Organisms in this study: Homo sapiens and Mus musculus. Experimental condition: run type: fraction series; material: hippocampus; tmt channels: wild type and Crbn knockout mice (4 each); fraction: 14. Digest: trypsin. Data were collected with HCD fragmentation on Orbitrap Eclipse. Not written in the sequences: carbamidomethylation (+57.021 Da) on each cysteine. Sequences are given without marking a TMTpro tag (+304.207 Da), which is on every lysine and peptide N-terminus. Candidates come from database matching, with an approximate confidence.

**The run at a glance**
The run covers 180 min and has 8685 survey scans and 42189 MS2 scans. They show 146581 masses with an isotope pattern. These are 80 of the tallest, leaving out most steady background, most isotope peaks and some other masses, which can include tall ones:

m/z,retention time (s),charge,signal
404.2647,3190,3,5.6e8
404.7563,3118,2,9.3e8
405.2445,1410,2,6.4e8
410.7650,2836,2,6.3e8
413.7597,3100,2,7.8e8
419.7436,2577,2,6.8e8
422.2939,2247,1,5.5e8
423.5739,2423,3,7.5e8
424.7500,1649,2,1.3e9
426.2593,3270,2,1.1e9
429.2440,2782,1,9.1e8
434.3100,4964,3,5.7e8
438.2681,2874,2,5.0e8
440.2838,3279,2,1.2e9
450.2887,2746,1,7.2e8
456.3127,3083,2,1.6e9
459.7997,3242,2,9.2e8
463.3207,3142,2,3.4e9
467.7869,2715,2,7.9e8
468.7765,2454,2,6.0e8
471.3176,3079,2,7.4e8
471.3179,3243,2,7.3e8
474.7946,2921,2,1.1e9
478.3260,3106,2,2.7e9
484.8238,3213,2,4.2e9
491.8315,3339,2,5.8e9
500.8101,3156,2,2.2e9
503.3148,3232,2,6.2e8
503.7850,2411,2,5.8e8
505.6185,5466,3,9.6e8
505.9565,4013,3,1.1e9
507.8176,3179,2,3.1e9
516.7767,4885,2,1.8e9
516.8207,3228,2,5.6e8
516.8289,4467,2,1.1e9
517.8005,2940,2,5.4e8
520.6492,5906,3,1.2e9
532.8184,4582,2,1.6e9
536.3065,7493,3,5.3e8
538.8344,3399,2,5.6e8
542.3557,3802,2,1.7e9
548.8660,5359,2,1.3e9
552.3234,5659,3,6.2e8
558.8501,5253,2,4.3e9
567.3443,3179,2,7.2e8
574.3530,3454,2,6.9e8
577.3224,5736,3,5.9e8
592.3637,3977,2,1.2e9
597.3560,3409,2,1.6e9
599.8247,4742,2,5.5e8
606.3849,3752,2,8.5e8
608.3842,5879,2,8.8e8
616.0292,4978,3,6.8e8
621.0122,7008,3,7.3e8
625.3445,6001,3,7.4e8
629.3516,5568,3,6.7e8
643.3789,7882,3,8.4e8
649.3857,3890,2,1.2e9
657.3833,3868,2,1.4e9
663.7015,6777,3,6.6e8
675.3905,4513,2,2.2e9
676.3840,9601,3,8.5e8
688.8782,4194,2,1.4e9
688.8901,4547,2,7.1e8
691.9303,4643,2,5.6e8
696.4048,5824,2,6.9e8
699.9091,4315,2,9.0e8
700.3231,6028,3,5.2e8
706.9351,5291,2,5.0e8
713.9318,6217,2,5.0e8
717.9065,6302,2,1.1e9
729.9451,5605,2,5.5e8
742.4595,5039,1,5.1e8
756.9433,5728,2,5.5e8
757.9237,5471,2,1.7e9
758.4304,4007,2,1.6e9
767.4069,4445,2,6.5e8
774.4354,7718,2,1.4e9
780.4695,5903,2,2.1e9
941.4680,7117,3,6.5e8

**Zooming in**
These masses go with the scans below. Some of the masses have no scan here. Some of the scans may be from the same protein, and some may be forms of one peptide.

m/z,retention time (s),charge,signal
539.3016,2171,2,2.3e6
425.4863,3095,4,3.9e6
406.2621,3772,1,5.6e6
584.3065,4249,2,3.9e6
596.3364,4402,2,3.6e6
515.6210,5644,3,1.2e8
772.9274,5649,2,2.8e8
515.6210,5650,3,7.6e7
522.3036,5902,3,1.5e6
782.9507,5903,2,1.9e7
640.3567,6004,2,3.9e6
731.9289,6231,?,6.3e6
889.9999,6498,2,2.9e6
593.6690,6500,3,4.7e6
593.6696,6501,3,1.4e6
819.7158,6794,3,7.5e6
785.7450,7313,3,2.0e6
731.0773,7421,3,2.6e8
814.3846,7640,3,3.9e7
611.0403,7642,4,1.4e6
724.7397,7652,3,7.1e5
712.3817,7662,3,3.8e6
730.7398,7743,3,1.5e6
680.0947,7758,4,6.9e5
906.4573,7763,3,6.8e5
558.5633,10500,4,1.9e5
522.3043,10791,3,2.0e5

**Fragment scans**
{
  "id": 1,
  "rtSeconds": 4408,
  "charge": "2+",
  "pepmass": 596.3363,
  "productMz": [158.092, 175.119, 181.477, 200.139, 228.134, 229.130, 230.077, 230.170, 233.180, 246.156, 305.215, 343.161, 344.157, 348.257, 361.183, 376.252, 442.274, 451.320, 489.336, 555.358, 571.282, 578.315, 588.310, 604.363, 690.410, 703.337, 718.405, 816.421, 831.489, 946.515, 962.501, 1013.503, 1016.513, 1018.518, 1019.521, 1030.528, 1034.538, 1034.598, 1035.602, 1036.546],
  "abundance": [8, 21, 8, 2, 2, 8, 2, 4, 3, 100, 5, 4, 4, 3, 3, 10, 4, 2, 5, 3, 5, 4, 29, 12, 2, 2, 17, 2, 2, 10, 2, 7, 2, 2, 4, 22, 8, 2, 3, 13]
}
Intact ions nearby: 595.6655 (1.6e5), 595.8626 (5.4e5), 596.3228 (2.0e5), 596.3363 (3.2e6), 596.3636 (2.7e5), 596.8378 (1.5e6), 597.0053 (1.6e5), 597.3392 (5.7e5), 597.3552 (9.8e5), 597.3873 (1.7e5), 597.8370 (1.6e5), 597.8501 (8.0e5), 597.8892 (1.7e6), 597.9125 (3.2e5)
Possible identities:
1. EGINIDAR (0.95)
From: 2-5A-dependent ribonuclease (Rnasel, Q05921)
Fragment annotation: y(1) +R at 175.12 | y(2) +A at 246.16 | y(3) +D at 361.18 | y(5) +NI at 588.31 | b(3) +EGI at 604.36 | b(4) +N at 718.41 | b(5) +I at 831.49 | b(6) +D at 946.52 | y(1)-NH3 at 158.09 | y(2)-NH3 at 229.13 | y(3)-NH3 at 344.16 | y(5)-NH3 at 571.28 | a(4) at 690.41 | internal IN-CO at 200.14 | internal IN at 228.13 | internal NID at 343.16 | intact tag at 305.22

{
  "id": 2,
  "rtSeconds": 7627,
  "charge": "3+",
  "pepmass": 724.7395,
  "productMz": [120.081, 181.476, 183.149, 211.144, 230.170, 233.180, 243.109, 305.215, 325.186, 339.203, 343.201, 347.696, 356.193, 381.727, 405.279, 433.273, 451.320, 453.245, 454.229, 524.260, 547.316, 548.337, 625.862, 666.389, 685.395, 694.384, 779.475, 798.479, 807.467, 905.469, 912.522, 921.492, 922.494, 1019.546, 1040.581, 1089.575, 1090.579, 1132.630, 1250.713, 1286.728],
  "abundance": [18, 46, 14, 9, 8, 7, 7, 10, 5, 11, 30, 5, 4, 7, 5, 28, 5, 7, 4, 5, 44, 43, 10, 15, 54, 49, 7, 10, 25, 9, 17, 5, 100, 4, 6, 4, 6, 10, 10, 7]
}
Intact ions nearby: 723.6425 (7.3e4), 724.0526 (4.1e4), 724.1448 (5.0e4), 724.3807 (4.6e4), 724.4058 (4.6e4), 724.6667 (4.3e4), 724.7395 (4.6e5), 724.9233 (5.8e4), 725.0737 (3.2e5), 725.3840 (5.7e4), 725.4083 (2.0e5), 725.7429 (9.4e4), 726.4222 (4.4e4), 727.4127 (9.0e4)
Possible identities:
1. QNFIDPLQNLHD[Dehydrated]K (0.90)
From: Endophilin-A1 (Sh3gl2, Q62420)
Fragment annotation: y(1) +K at 451.32 | y(2) +D[Dehydrated] at 548.34 | y(3) +H at 685.40 | y(3)^2+ at 343.20 | y(4) +L at 798.48 | y(5) +N at 912.52 | y(6) +Q at 1040.58 | y(8) +PL at 1250.71 | y(8)^2+ at 625.86 | b(1) +Q at 433.27 | b(2) +N at 547.32 | b(3) +F at 694.38 | b(4) +I at 807.47 | b(5) +D at 922.49 | b(6) +P at 1019.55 | b(7) +L at 1132.63 | b(5)-NH3 at 905.47 | a(1) at 405.28 | a(3) at 666.39 | a(4) at 779.48 | internal PL-CO at 183.15 | internal PL at 211.14 | internal QN at 243.11 | internal PLQ at 339.20 | internal LQN at 356.19 | internal PLQN at 453.25 | internal DPLQ at 454.23 | imm. F at 120.08 | intact tag at 305.22

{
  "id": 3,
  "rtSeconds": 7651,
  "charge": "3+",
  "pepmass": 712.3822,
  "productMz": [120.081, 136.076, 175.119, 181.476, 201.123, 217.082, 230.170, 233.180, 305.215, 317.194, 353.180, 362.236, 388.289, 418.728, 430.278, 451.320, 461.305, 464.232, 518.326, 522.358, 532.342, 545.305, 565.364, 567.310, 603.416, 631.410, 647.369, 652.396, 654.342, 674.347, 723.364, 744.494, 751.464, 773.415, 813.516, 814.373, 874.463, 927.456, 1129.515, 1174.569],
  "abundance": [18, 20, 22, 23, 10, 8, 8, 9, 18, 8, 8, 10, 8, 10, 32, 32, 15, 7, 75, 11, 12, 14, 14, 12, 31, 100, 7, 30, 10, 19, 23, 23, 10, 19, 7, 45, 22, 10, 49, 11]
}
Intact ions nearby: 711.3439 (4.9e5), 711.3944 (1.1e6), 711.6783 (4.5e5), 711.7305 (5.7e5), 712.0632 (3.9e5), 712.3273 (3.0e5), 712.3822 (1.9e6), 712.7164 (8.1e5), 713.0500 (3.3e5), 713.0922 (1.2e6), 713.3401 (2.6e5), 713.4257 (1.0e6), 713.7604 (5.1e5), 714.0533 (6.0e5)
Possible identities:
1. GVGIISEGNETVEDIAAR with an M+1 precursor (0.90)
From: Sodium/potassium-transporting ATPase subunit alpha-3 (Atp1a3, Q6PIC6) (or a close relative)
Fragment annotation: y(1) +R at 175.12 | y(3) +AA at 317.19 | y(4) +I at 430.28 | y(5) +D at 545.31 | y(6) +E at 674.35 | y(7) +V at 773.42 | y(8) +T at 874.46 | y(11) +GNE at 1174.57 | b(1) +G at 362.24 | b(2) +V at 461.31 | b(3) +G at 518.33 | b(4) +I at 631.41 | b(5) +I at 744.49 | b(6)-H2O at 813.52 | a(4) at 603.42 | internal IS at 201.12 | internal SE at 217.08 | intact tag at 305.22

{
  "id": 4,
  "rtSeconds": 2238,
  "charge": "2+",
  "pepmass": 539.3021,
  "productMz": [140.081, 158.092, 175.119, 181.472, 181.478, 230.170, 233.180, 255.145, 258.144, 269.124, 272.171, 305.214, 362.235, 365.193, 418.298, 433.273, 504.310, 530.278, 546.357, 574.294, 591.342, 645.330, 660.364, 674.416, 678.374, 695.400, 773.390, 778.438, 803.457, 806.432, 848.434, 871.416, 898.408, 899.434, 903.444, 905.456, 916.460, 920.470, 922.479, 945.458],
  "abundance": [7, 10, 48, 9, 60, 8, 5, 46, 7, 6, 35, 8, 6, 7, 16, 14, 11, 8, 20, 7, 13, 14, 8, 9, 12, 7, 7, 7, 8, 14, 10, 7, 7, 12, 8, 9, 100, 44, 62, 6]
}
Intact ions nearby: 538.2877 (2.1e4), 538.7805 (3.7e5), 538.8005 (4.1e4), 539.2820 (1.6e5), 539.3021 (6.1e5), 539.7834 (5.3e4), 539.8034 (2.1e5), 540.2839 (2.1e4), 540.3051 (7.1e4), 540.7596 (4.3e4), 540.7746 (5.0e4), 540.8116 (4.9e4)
Possible identities:
1. QASSQPR (0.99)
From: Endophilin-A1 (Sh3gl2, Q62420)
Fragment annotation: y(1) +R at 175.12 | y(2) +P at 272.17 | y(5) +SSQ at 574.29 | y(6) +A at 645.33 | b(1) +Q at 433.27 | b(2) +A at 504.31 | b(3) +S at 591.34 | b(4) +S at 678.37 | b(5) +Q at 806.43 | y(1)-NH3 at 158.09 | y(2)-NH3 at 255.15 | b(4)-H2O at 660.36 | a(5) at 778.44 | intact tag at 305.21

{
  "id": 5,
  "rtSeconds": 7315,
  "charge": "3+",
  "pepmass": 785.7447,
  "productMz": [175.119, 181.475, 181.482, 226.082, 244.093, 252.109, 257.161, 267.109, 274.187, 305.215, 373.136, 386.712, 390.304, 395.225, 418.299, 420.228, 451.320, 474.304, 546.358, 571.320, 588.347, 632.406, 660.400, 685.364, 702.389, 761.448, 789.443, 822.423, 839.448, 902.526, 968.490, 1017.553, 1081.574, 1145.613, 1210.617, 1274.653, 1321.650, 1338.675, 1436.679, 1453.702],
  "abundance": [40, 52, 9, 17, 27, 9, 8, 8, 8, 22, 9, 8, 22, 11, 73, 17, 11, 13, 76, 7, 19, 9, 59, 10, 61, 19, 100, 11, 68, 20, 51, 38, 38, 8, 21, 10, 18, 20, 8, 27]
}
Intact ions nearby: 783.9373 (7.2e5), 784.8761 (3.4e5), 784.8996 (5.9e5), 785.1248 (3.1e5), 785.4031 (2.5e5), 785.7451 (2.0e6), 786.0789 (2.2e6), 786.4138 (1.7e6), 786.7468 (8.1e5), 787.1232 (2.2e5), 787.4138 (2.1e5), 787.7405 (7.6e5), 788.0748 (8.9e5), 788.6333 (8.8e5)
Possible identities:
1. LQNEIDQELEHNNSLVR (0.99)
From: PDZ domain-containing protein 8 (Pdzd8, B9EJ80)
Fragment annotation: y(1) +R at 175.12 | y(2) +V at 274.19 | y(4) +SL at 474.30 | y(5) +N at 588.35 | y(6) +N at 702.39 | y(7) +H at 839.45 | y(7)^2+ at 420.23 | y(8) +E at 968.49 | y(9) +L at 1081.57 | y(10) +E at 1210.62 | y(11) +Q at 1338.68 | y(12) +D at 1453.70 | b(1) +L at 418.30 | b(2) +Q at 546.36 | b(3) +N at 660.40 | b(4) +E at 789.44 | b(5) +I at 902.53 | b(6) +D at 1017.55 | b(7) +Q at 1145.61 | b(8) +E at 1274.65 | y(2)-NH3 at 257.16 | y(5)-NH3 at 571.32 | y(6)-NH3 at 685.36 | y(7)-NH3 at 822.42 | y(11)-NH3 at 1321.65 | y(12)-NH3 at 1436.68 | a(1) at 390.30 | a(3) at 632.41 | a(4) at 761.45 | internal NE-H2O at 226.08 | internal NE at 244.09 | internal HN at 252.11 | internal EH at 267.11 | internal DQE at 373.14 | intact tag at 305.22

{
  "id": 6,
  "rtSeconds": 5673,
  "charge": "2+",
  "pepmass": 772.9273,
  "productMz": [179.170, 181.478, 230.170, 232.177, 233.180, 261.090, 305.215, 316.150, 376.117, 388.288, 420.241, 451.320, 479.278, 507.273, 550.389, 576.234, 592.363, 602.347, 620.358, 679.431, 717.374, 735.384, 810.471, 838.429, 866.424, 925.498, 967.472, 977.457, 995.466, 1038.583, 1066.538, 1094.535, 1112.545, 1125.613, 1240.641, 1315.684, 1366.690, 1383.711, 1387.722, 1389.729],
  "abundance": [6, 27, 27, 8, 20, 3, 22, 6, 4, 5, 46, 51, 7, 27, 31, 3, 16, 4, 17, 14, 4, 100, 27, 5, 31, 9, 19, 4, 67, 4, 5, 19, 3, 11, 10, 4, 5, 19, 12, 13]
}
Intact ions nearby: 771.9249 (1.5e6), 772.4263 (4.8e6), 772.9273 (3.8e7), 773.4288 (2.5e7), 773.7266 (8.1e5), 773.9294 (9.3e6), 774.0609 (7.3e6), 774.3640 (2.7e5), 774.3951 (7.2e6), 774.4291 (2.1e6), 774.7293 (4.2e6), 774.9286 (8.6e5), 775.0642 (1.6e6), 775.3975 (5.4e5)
Possible identities:
1. DSLDMEVK (0.99)
From: Endophilin-A1 (Sh3gl2, Q62420)
Fragment annotation: y(1) +K at 451.32 | y(2) +V at 550.39 | y(3) +E at 679.43 | y(4) +M at 810.47 | y(5) +D at 925.50 | y(6) +L at 1038.58 | y(7) +S at 1125.61 | b(1) +D at 420.24 | b(2) +S at 507.27 | b(3) +L at 620.36 | b(4) +D at 735.38 | b(5) +M at 866.42 | b(6) +E at 995.47 | b(7) +V at 1094.54 | b(3)-H2O at 602.35 | b(4)-H2O at 717.37 | b(6)-H2O at 977.46 | a(2) at 479.28 | a(3) at 592.36 | a(5) at 838.43 | a(6) at 967.47 | a(7) at 1066.54 | internal ME at 261.09 | internal SLD at 316.15 | internal DME at 376.12 | intact tag at 305.22

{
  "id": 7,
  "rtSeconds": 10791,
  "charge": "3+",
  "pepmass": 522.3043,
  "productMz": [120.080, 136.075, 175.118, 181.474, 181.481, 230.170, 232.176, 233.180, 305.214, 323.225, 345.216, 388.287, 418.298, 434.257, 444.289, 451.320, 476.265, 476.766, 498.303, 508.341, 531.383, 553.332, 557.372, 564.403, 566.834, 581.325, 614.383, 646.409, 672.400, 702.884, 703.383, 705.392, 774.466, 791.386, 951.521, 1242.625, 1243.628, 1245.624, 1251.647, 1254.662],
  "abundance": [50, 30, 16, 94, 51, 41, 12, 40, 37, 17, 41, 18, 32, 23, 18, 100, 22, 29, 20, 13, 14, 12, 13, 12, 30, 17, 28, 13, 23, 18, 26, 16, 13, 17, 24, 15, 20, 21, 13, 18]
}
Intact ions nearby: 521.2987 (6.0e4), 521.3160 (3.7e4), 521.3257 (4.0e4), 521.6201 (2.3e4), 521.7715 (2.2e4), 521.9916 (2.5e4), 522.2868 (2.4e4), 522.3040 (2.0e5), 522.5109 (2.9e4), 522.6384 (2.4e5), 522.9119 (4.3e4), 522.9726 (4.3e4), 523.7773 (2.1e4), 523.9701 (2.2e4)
Possible identities:
1. RLDFDYK (0.85)
From: Endophilin-A1 (Sh3gl2, Q62420) (or a close relative)
Fragment annotation: y(1) +K at 451.32 | y(2) +Y at 614.38 | b(3)^2+ +RLD at 345.22 | b(5) +FD at 951.52 | b(5)^2+ at 476.27 | b(2)-NH3 at 557.37 | b(3)-NH3 at 672.40 | imm. F at 120.08 | imm. Y at 136.08 | intact tag at 305.21

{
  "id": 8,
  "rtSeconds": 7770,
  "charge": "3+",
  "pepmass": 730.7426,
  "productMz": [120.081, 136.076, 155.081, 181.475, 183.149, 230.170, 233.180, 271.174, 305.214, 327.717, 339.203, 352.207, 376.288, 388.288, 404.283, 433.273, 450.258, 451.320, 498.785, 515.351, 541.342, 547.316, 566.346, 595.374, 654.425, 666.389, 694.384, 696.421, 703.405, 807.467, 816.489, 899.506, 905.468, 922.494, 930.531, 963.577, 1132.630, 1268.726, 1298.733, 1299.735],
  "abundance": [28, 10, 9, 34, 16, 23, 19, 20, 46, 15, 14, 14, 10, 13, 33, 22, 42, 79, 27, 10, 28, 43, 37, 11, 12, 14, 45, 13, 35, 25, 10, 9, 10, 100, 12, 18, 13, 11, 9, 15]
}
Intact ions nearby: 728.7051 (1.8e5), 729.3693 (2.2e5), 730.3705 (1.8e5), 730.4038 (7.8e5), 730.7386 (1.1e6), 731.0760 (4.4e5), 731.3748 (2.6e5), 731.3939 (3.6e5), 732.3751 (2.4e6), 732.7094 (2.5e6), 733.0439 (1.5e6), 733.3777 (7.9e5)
Against scan 2, the neutral mass is about 18.01 Da heavier. Recurring here: that scan's b(1), b(2), b(3), b(4), b(5), b(7) and y(1). Moved by the same mass, divided by the ion's charge: that scan's y(2) to 566.35, y(3) to 703.41, y(3)^2+ to 352.21, y(4) to 816.49, y(5) to 930.53.
Possible identities:
1. QNFIDPLQNLHDK (0.99)
From: Endophilin-A1 (Sh3gl2, Q62420)
Fragment annotation: y(1) +K at 451.32 | y(2) +D at 566.35 | y(3) +H at 703.41 | y(3)^2+ at 352.21 | y(4) +L at 816.49 | y(5) +N at 930.53 | y(8) +PLQ at 1268.73 | b(1) +Q at 433.27 | b(2) +N at 547.32 | b(3) +F at 694.38 | b(4) +I at 807.47 | b(5) +D at 922.49 | b(7) +PL at 1132.63 | b(5)-NH3 at 905.47 | a(3) at 666.39 | internal PLQ at 339.20 | imm. F at 120.08 | intact tag at 305.21

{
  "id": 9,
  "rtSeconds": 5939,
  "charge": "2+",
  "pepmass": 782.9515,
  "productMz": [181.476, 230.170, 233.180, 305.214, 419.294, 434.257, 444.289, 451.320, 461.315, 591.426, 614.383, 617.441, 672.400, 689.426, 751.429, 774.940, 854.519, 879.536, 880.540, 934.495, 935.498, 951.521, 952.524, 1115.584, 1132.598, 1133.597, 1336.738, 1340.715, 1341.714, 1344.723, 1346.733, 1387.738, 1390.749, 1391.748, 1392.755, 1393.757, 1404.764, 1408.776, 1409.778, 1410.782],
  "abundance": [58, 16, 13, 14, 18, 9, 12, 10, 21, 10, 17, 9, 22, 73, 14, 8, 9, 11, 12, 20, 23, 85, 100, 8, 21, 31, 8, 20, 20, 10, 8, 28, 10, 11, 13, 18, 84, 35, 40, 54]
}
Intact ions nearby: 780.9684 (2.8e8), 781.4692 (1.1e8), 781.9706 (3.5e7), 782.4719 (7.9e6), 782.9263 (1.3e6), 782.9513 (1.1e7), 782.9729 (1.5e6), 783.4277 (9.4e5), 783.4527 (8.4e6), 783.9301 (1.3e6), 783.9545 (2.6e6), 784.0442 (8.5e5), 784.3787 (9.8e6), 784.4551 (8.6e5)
Same neutral mass as scan 7, in a different charge state, but 81 min earlier. Recurring here: scan 7's b(5), y(1) and y(2).
Possible identities:
1. RLDFDYK (0.95)
From: Endophilin-A1 (Sh3gl2, Q62420) (or a close relative)
Fragment annotation: y(1) +K at 451.32 | y(2) +Y at 614.38 | b(1) +R at 461.32 | b(3) +LD at 689.43 | b(5) +FD at 951.52 | b(3)-NH3 at 672.40 | b(5)-NH3 at 934.50 | intact tag at 305.21 | b(5)-NH3 isotope at 935.50 | b(5) isotope at 952.52

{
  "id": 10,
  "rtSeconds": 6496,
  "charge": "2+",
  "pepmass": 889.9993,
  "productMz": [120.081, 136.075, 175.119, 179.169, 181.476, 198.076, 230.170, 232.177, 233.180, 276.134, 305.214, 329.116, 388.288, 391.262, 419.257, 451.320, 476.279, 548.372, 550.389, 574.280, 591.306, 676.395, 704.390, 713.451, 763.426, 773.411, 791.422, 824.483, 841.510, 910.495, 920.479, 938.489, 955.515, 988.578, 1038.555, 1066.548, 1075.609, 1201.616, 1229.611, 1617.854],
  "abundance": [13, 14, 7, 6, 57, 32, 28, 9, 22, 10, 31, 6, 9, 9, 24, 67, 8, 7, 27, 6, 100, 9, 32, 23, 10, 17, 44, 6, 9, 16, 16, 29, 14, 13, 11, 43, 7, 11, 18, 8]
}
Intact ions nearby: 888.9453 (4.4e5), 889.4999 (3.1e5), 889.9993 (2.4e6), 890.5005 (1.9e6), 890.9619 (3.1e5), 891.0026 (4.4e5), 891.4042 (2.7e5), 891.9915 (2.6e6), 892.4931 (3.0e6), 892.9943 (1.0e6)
Possible identities:
1. NGDLSFQYVK (0.99)
From: Glucosamine-6-phosphate deaminase 1 (Gnpda1, O88958)
Fragment annotation: y(1) +K at 451.32 | y(2) +V at 550.39 | y(3) +Y at 713.45 | y(4) +Q at 841.51 | y(5) +F at 988.58 | y(6) +S at 1075.61 | b(1) +N at 419.26 | b(2) +G at 476.28 | b(3) +D at 591.31 | b(4) +L at 704.39 | b(5) +S at 791.42 | b(6) +F at 938.49 | b(7) +Q at 1066.55 | b(8) +Y at 1229.61 | y(4)-NH3 at 824.48 | b(3)-NH3 at 574.28 | b(5)-H2O at 773.41 | b(6)-H2O at 920.48 | a(1) at 391.26 | a(4) at 676.40 | a(5) at 763.43 | a(6) at 910.50 | a(7) at 1038.56 | a(8) at 1201.62 | internal FQ at 276.13 | imm. F at 120.08 | imm. Y at 136.08 | intact tag at 305.21

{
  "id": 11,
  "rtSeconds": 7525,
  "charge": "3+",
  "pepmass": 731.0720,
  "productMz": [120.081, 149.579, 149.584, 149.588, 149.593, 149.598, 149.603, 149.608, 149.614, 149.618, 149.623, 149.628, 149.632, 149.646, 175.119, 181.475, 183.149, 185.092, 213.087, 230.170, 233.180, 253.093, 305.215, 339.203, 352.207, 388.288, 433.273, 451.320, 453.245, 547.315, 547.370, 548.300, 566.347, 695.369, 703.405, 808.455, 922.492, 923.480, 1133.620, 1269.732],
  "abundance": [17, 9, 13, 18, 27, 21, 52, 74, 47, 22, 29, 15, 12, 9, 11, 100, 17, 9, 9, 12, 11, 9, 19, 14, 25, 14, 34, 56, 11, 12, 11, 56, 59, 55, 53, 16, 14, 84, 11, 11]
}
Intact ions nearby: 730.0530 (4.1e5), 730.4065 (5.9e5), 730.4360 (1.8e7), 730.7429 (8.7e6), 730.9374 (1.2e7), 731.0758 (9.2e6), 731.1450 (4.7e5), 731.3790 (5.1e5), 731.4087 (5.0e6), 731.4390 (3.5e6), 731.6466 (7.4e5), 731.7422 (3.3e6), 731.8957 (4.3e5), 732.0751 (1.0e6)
Compared with scan 8, this peptide measures about 0.99 Da heavier. Shared peaks include scan 8's b(1), y(1), y(2), y(3) and y(3)^2+. Moved by the same mass: scan 8's b(2) to 548.30, b(3) to 695.37, b(4) to 808.46, b(5) to 923.48, b(7) to 1133.62.
Possible identities:
1. QN[Deamidated]FIDPLQNLHDK (0.98)
From: Endophilin-A1 (Sh3gl2, Q62420)
Fragment annotation: y(1) +K at 451.32 | y(2) +D at 566.35 | y(3) +H at 703.41 | y(3)^2+ at 352.21 | b(1) +Q at 433.27 | b(2) +N[Deamidated] at 548.30 | b(3) +F at 695.37 | b(4) +I at 808.46 | b(5) +D at 923.48 | b(7) +PL at 1133.62 | internal DP-CO at 185.09 | internal DP at 213.09 | internal HD at 253.09 | internal PLQ at 339.20 | internal PLQN at 453.25 | imm. F at 120.08 | intact tag at 305.22

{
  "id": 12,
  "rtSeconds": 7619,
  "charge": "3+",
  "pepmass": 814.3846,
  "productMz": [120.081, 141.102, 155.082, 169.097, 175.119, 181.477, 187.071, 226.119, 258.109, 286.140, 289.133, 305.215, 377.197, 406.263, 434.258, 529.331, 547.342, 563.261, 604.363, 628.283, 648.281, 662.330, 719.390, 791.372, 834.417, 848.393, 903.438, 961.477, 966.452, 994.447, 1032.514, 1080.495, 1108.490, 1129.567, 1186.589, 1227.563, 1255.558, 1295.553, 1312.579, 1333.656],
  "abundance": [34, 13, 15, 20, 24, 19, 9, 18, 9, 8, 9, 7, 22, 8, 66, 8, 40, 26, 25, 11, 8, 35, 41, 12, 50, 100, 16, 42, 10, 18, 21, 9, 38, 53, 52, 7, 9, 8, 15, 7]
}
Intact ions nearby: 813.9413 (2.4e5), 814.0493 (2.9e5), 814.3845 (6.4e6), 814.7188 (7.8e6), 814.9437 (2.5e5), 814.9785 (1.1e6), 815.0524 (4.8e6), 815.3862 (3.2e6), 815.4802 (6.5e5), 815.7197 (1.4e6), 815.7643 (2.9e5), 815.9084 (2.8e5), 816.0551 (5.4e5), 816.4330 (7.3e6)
Possible identities:
1. ELGDDCNFGPALGEVGEAMR (0.99)
From: Endophilin-A1 (Sh3gl2, Q62420)
Fragment annotation: y(1) +R at 175.12 | y(3) +AM at 377.20 | y(5) +GE at 563.26 | y(6) +V at 662.33 | y(7) +E at 791.37 | y(8) +G at 848.39 | y(9) +L at 961.48 | y(10) +A at 1032.51 | y(11) +P at 1129.57 | y(12) +G at 1186.59 | y(13) +F at 1333.66 | b(1) +E at 434.26 | b(2) +L at 547.34 | b(3) +G at 604.36 | b(4) +D at 719.39 | b(5) +D at 834.42 | b(6) +C at 994.45 | b(7) +N at 1108.49 | b(8) +F at 1255.56 | b(9) +G at 1312.58 | y(2)-NH3 at 289.13 | b(2)-H2O at 529.33 | b(9)-NH3 at 1295.55 | a(1) at 406.26 | a(6) at 966.45 | a(7) at 1080.50 | a(8) at 1227.56 | internal PA-CO at 141.10 | internal GP at 155.08 | internal PA at 169.10 | internal GE at 187.07 | internal GPA at 226.12 | internal GEA at 258.11 | internal LGD at 286.14 | imm. F at 120.08 | intact tag at 305.22

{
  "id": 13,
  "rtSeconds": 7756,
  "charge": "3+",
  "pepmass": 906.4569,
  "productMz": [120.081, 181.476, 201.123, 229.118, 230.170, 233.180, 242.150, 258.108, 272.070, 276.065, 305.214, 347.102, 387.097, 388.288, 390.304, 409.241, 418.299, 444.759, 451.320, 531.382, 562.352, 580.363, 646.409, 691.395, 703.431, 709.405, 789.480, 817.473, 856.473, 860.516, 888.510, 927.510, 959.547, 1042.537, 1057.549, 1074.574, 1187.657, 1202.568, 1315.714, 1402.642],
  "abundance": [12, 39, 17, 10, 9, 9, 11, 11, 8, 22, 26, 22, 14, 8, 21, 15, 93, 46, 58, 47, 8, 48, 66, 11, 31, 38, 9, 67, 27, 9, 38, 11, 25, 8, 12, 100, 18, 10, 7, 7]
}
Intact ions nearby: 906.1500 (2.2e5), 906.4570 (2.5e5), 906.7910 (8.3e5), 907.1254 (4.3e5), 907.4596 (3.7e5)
Possible identities:
1. ILDGNAADLQAECDAFEEK (0.99)
From: Glucosamine-6-phosphate deaminase 1 (Gnpda1, O88958) (or a close relative)
Fragment annotation: y(1) +K at 451.32 | y(2) +E at 580.36 | y(3) +E at 709.41 | y(4) +F at 856.47 | y(5) +A at 927.51 | y(6) +D at 1042.54 | y(7) +C at 1202.57 | y(9) +AE at 1402.64 | b(1) +I at 418.30 | b(2) +L at 531.38 | b(3) +D at 646.41 | b(4) +G at 703.43 | b(5) +N at 817.47 | b(6) +A at 888.51 | b(7) +A at 959.55 | b(8) +D at 1074.57 | b(9) +L at 1187.66 | b(10) +Q at 1315.71 | y(2)-H2O at 562.35 | y(3)-H2O at 691.40 | b(8)-NH3 at 1057.55 | a(1) at 390.30 | a(5) at 789.48 | a(6) at 860.52 | internal LD-CO at 201.12 | internal LD at 229.12 | internal LQ at 242.15 | internal AAD at 258.11 | internal CD at 276.07 | internal CDA at 347.10 | imm. F at 120.08 | intact tag at 305.21

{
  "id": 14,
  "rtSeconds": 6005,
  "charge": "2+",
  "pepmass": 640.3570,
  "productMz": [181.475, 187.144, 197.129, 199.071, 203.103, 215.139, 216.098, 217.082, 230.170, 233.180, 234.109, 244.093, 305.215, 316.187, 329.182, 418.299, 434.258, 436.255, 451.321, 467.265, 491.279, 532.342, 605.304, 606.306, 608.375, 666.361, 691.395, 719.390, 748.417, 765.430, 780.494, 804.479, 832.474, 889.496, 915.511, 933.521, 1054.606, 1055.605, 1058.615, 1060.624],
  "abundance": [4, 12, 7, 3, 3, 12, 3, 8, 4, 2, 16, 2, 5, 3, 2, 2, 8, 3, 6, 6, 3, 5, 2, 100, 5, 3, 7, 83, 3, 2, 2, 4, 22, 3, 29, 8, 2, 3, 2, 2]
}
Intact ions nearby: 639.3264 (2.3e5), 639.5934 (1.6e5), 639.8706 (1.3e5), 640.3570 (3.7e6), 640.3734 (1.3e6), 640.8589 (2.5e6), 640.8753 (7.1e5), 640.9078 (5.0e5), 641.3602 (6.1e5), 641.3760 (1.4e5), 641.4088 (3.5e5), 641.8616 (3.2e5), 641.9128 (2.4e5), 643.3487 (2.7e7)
Possible identities:
1. EGDIITLTN (0.95)
From: Endophilin-A1 (Sh3gl2, Q62420) (or a close relative)
Fragment annotation: y(2) +TN at 234.11 | b(1) +E at 434.26 | b(2) +G at 491.28 | b(3) +D at 606.31 | b(4) +I at 719.39 | b(5) +I at 832.47 | b(6) +T at 933.52 | y(2)-H2O at 216.10 | y(2)-NH3 at 217.08 | y(3)-H2O at 329.18 | b(6)-H2O at 915.51 | a(4) at 691.40 | a(5) at 804.48 | internal IT-CO at 187.14 | internal IT-H2O at 197.13 | internal IT at 215.14 | internal TLT at 316.19 | intact tag at 305.22

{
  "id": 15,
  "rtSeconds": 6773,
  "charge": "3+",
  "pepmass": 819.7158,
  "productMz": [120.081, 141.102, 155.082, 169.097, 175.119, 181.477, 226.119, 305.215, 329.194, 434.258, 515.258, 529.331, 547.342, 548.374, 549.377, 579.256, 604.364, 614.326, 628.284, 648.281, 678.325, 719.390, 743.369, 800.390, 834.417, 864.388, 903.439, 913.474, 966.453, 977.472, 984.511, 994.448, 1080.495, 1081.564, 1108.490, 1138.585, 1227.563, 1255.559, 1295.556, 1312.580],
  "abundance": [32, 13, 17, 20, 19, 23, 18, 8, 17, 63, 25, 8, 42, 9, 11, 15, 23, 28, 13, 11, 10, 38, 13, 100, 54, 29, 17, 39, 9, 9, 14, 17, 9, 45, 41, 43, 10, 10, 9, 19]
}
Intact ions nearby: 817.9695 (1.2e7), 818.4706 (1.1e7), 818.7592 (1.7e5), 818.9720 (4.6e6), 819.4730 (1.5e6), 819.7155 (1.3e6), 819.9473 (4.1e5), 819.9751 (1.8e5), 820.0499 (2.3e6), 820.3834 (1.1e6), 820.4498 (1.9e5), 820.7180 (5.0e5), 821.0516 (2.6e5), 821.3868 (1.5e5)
Against scan 12, the neutral mass is about 15.99 Da heavier. Recurring here: that scan's b(3), b(4), b(5), b(6), b(7), b(8), b(9) and y(1). Shifted by that mass: that scan's y(5) to 579.26, y(6) to 678.33, y(8) to 864.39, y(9) to 977.47.
Possible identities:
1. ELGDDCNFGPALGEVGEAM[Oxidation]R (0.99)
From: Endophilin-A1 (Sh3gl2, Q62420)
Fragment annotation: y(1) +R at 175.12 | y(5) at 579.26 | y(6) +V at 678.33 | y(8) +GE at 864.39 | y(9) +L at 977.47 | b(1) +E at 434.26 | b(2) +L at 547.34 | b(3) +G at 604.36 | b(4) +D at 719.39 | b(5) +D at 834.42 | b(6) +C at 994.45 | b(7) +N at 1108.49 | b(8) +F at 1255.56 | b(9) +G at 1312.58 | y(3)-CH4SO at 329.19 | y(5)-CH4SO at 515.26 | y(6)-CH4SO at 614.33 | y(7)-CH4SO at 743.37 | y(8)-CH4SO at 800.39 | y(9)-CH4SO at 913.47 | y(10)-CH4SO at 984.51 | y(11)-CH4SO at 1081.56 | y(12)-CH4SO at 1138.59 | b(2)-H2O at 529.33 | b(9)-NH3 at 1295.56 | a(6) at 966.45 | a(7) at 1080.50 | a(8) at 1227.56 | internal PA-CO at 141.10 | internal GP at 155.08 | internal PA at 169.10 | internal GPA at 226.12 | imm. F at 120.08 | intact tag at 305.22

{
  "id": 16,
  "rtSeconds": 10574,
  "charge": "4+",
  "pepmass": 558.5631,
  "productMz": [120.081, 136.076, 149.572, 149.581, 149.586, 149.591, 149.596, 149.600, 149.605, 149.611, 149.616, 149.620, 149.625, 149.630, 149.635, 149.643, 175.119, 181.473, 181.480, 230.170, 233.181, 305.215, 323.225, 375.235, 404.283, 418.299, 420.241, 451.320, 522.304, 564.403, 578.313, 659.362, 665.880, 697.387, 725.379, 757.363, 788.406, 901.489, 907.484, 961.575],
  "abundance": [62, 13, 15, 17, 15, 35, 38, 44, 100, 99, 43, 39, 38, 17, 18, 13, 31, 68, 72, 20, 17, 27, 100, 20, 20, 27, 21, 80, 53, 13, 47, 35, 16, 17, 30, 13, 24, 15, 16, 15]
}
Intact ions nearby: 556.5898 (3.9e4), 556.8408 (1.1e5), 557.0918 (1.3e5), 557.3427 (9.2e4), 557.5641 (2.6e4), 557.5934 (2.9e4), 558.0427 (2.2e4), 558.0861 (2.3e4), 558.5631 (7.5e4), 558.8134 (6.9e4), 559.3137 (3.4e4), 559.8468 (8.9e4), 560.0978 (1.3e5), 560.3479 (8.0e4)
Possible identities: unknown

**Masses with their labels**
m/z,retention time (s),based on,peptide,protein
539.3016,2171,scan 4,QASSQPR,Sh3gl2
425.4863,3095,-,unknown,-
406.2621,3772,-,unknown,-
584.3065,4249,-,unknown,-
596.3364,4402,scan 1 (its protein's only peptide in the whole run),EGINIDAR,Rnasel (rests on one peptide)
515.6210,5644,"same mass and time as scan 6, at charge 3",DSLDMEVK,Sh3gl2
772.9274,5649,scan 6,DSLDMEVK,Sh3gl2
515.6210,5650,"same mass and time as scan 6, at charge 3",DSLDMEVK,Sh3gl2
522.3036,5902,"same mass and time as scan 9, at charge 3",RLDFDYK,Sh3gl2 (or a close relative)
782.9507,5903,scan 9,RLDFDYK,Sh3gl2 (or a close relative)
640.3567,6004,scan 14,EGDIITLTN,Sh3gl2 (or a close relative)
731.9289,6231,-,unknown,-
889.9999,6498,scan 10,NGDLSFQYVK,Gnpda1
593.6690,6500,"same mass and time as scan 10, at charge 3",NGDLSFQYVK,Gnpda1
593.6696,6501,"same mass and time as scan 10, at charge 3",NGDLSFQYVK,Gnpda1
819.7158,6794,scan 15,ELGDDCNFGPALGEVGEAM[Oxidation]R,Sh3gl2
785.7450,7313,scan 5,LQNEIDQELEHNNSLVR,Pdzd8
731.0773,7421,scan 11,QN[Deamidated]FIDPLQNLHDK,Sh3gl2
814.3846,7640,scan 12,ELGDDCNFGPALGEVGEAMR,Sh3gl2
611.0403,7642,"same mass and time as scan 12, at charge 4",ELGDDCNFGPALGEVGEAMR,Sh3gl2
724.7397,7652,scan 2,QNFIDPLQNLHD[Dehydrated]K,Sh3gl2
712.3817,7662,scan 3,GVGIISEGNETVEDIAAR with an M+1 precursor,Atp1a3 (or a close relative)
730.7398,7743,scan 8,QNFIDPLQNLHDK,Sh3gl2
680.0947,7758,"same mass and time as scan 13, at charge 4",ILDGNAADLQAECDAFEEK,Gnpda1 (or a close relative)
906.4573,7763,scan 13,ILDGNAADLQAECDAFEEK,Gnpda1 (or a close relative)
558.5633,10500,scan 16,unknown,-
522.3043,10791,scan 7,RLDFDYK,Sh3gl2 (or a close relative)

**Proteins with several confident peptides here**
- Scans 2, 4, 6, 7, 8, 9, 11, 12, 14 and 15: 6 peptides of Endophilin-A1 (Sh3gl2, Q62420). These scans cover residues 103-122, 129-149, 165-171, 246-252 and 313-321 of its 352 residues. 2 of the peptides could also come from a close relative.
- Scans 10 and 13: 2 peptides of Glucosamine-6-phosphate deaminase 1 (Gnpda1, O88958). These scans cover residues 58-67 and 106-124 of its 289 residues. 1 of the peptides could also come from a close relative.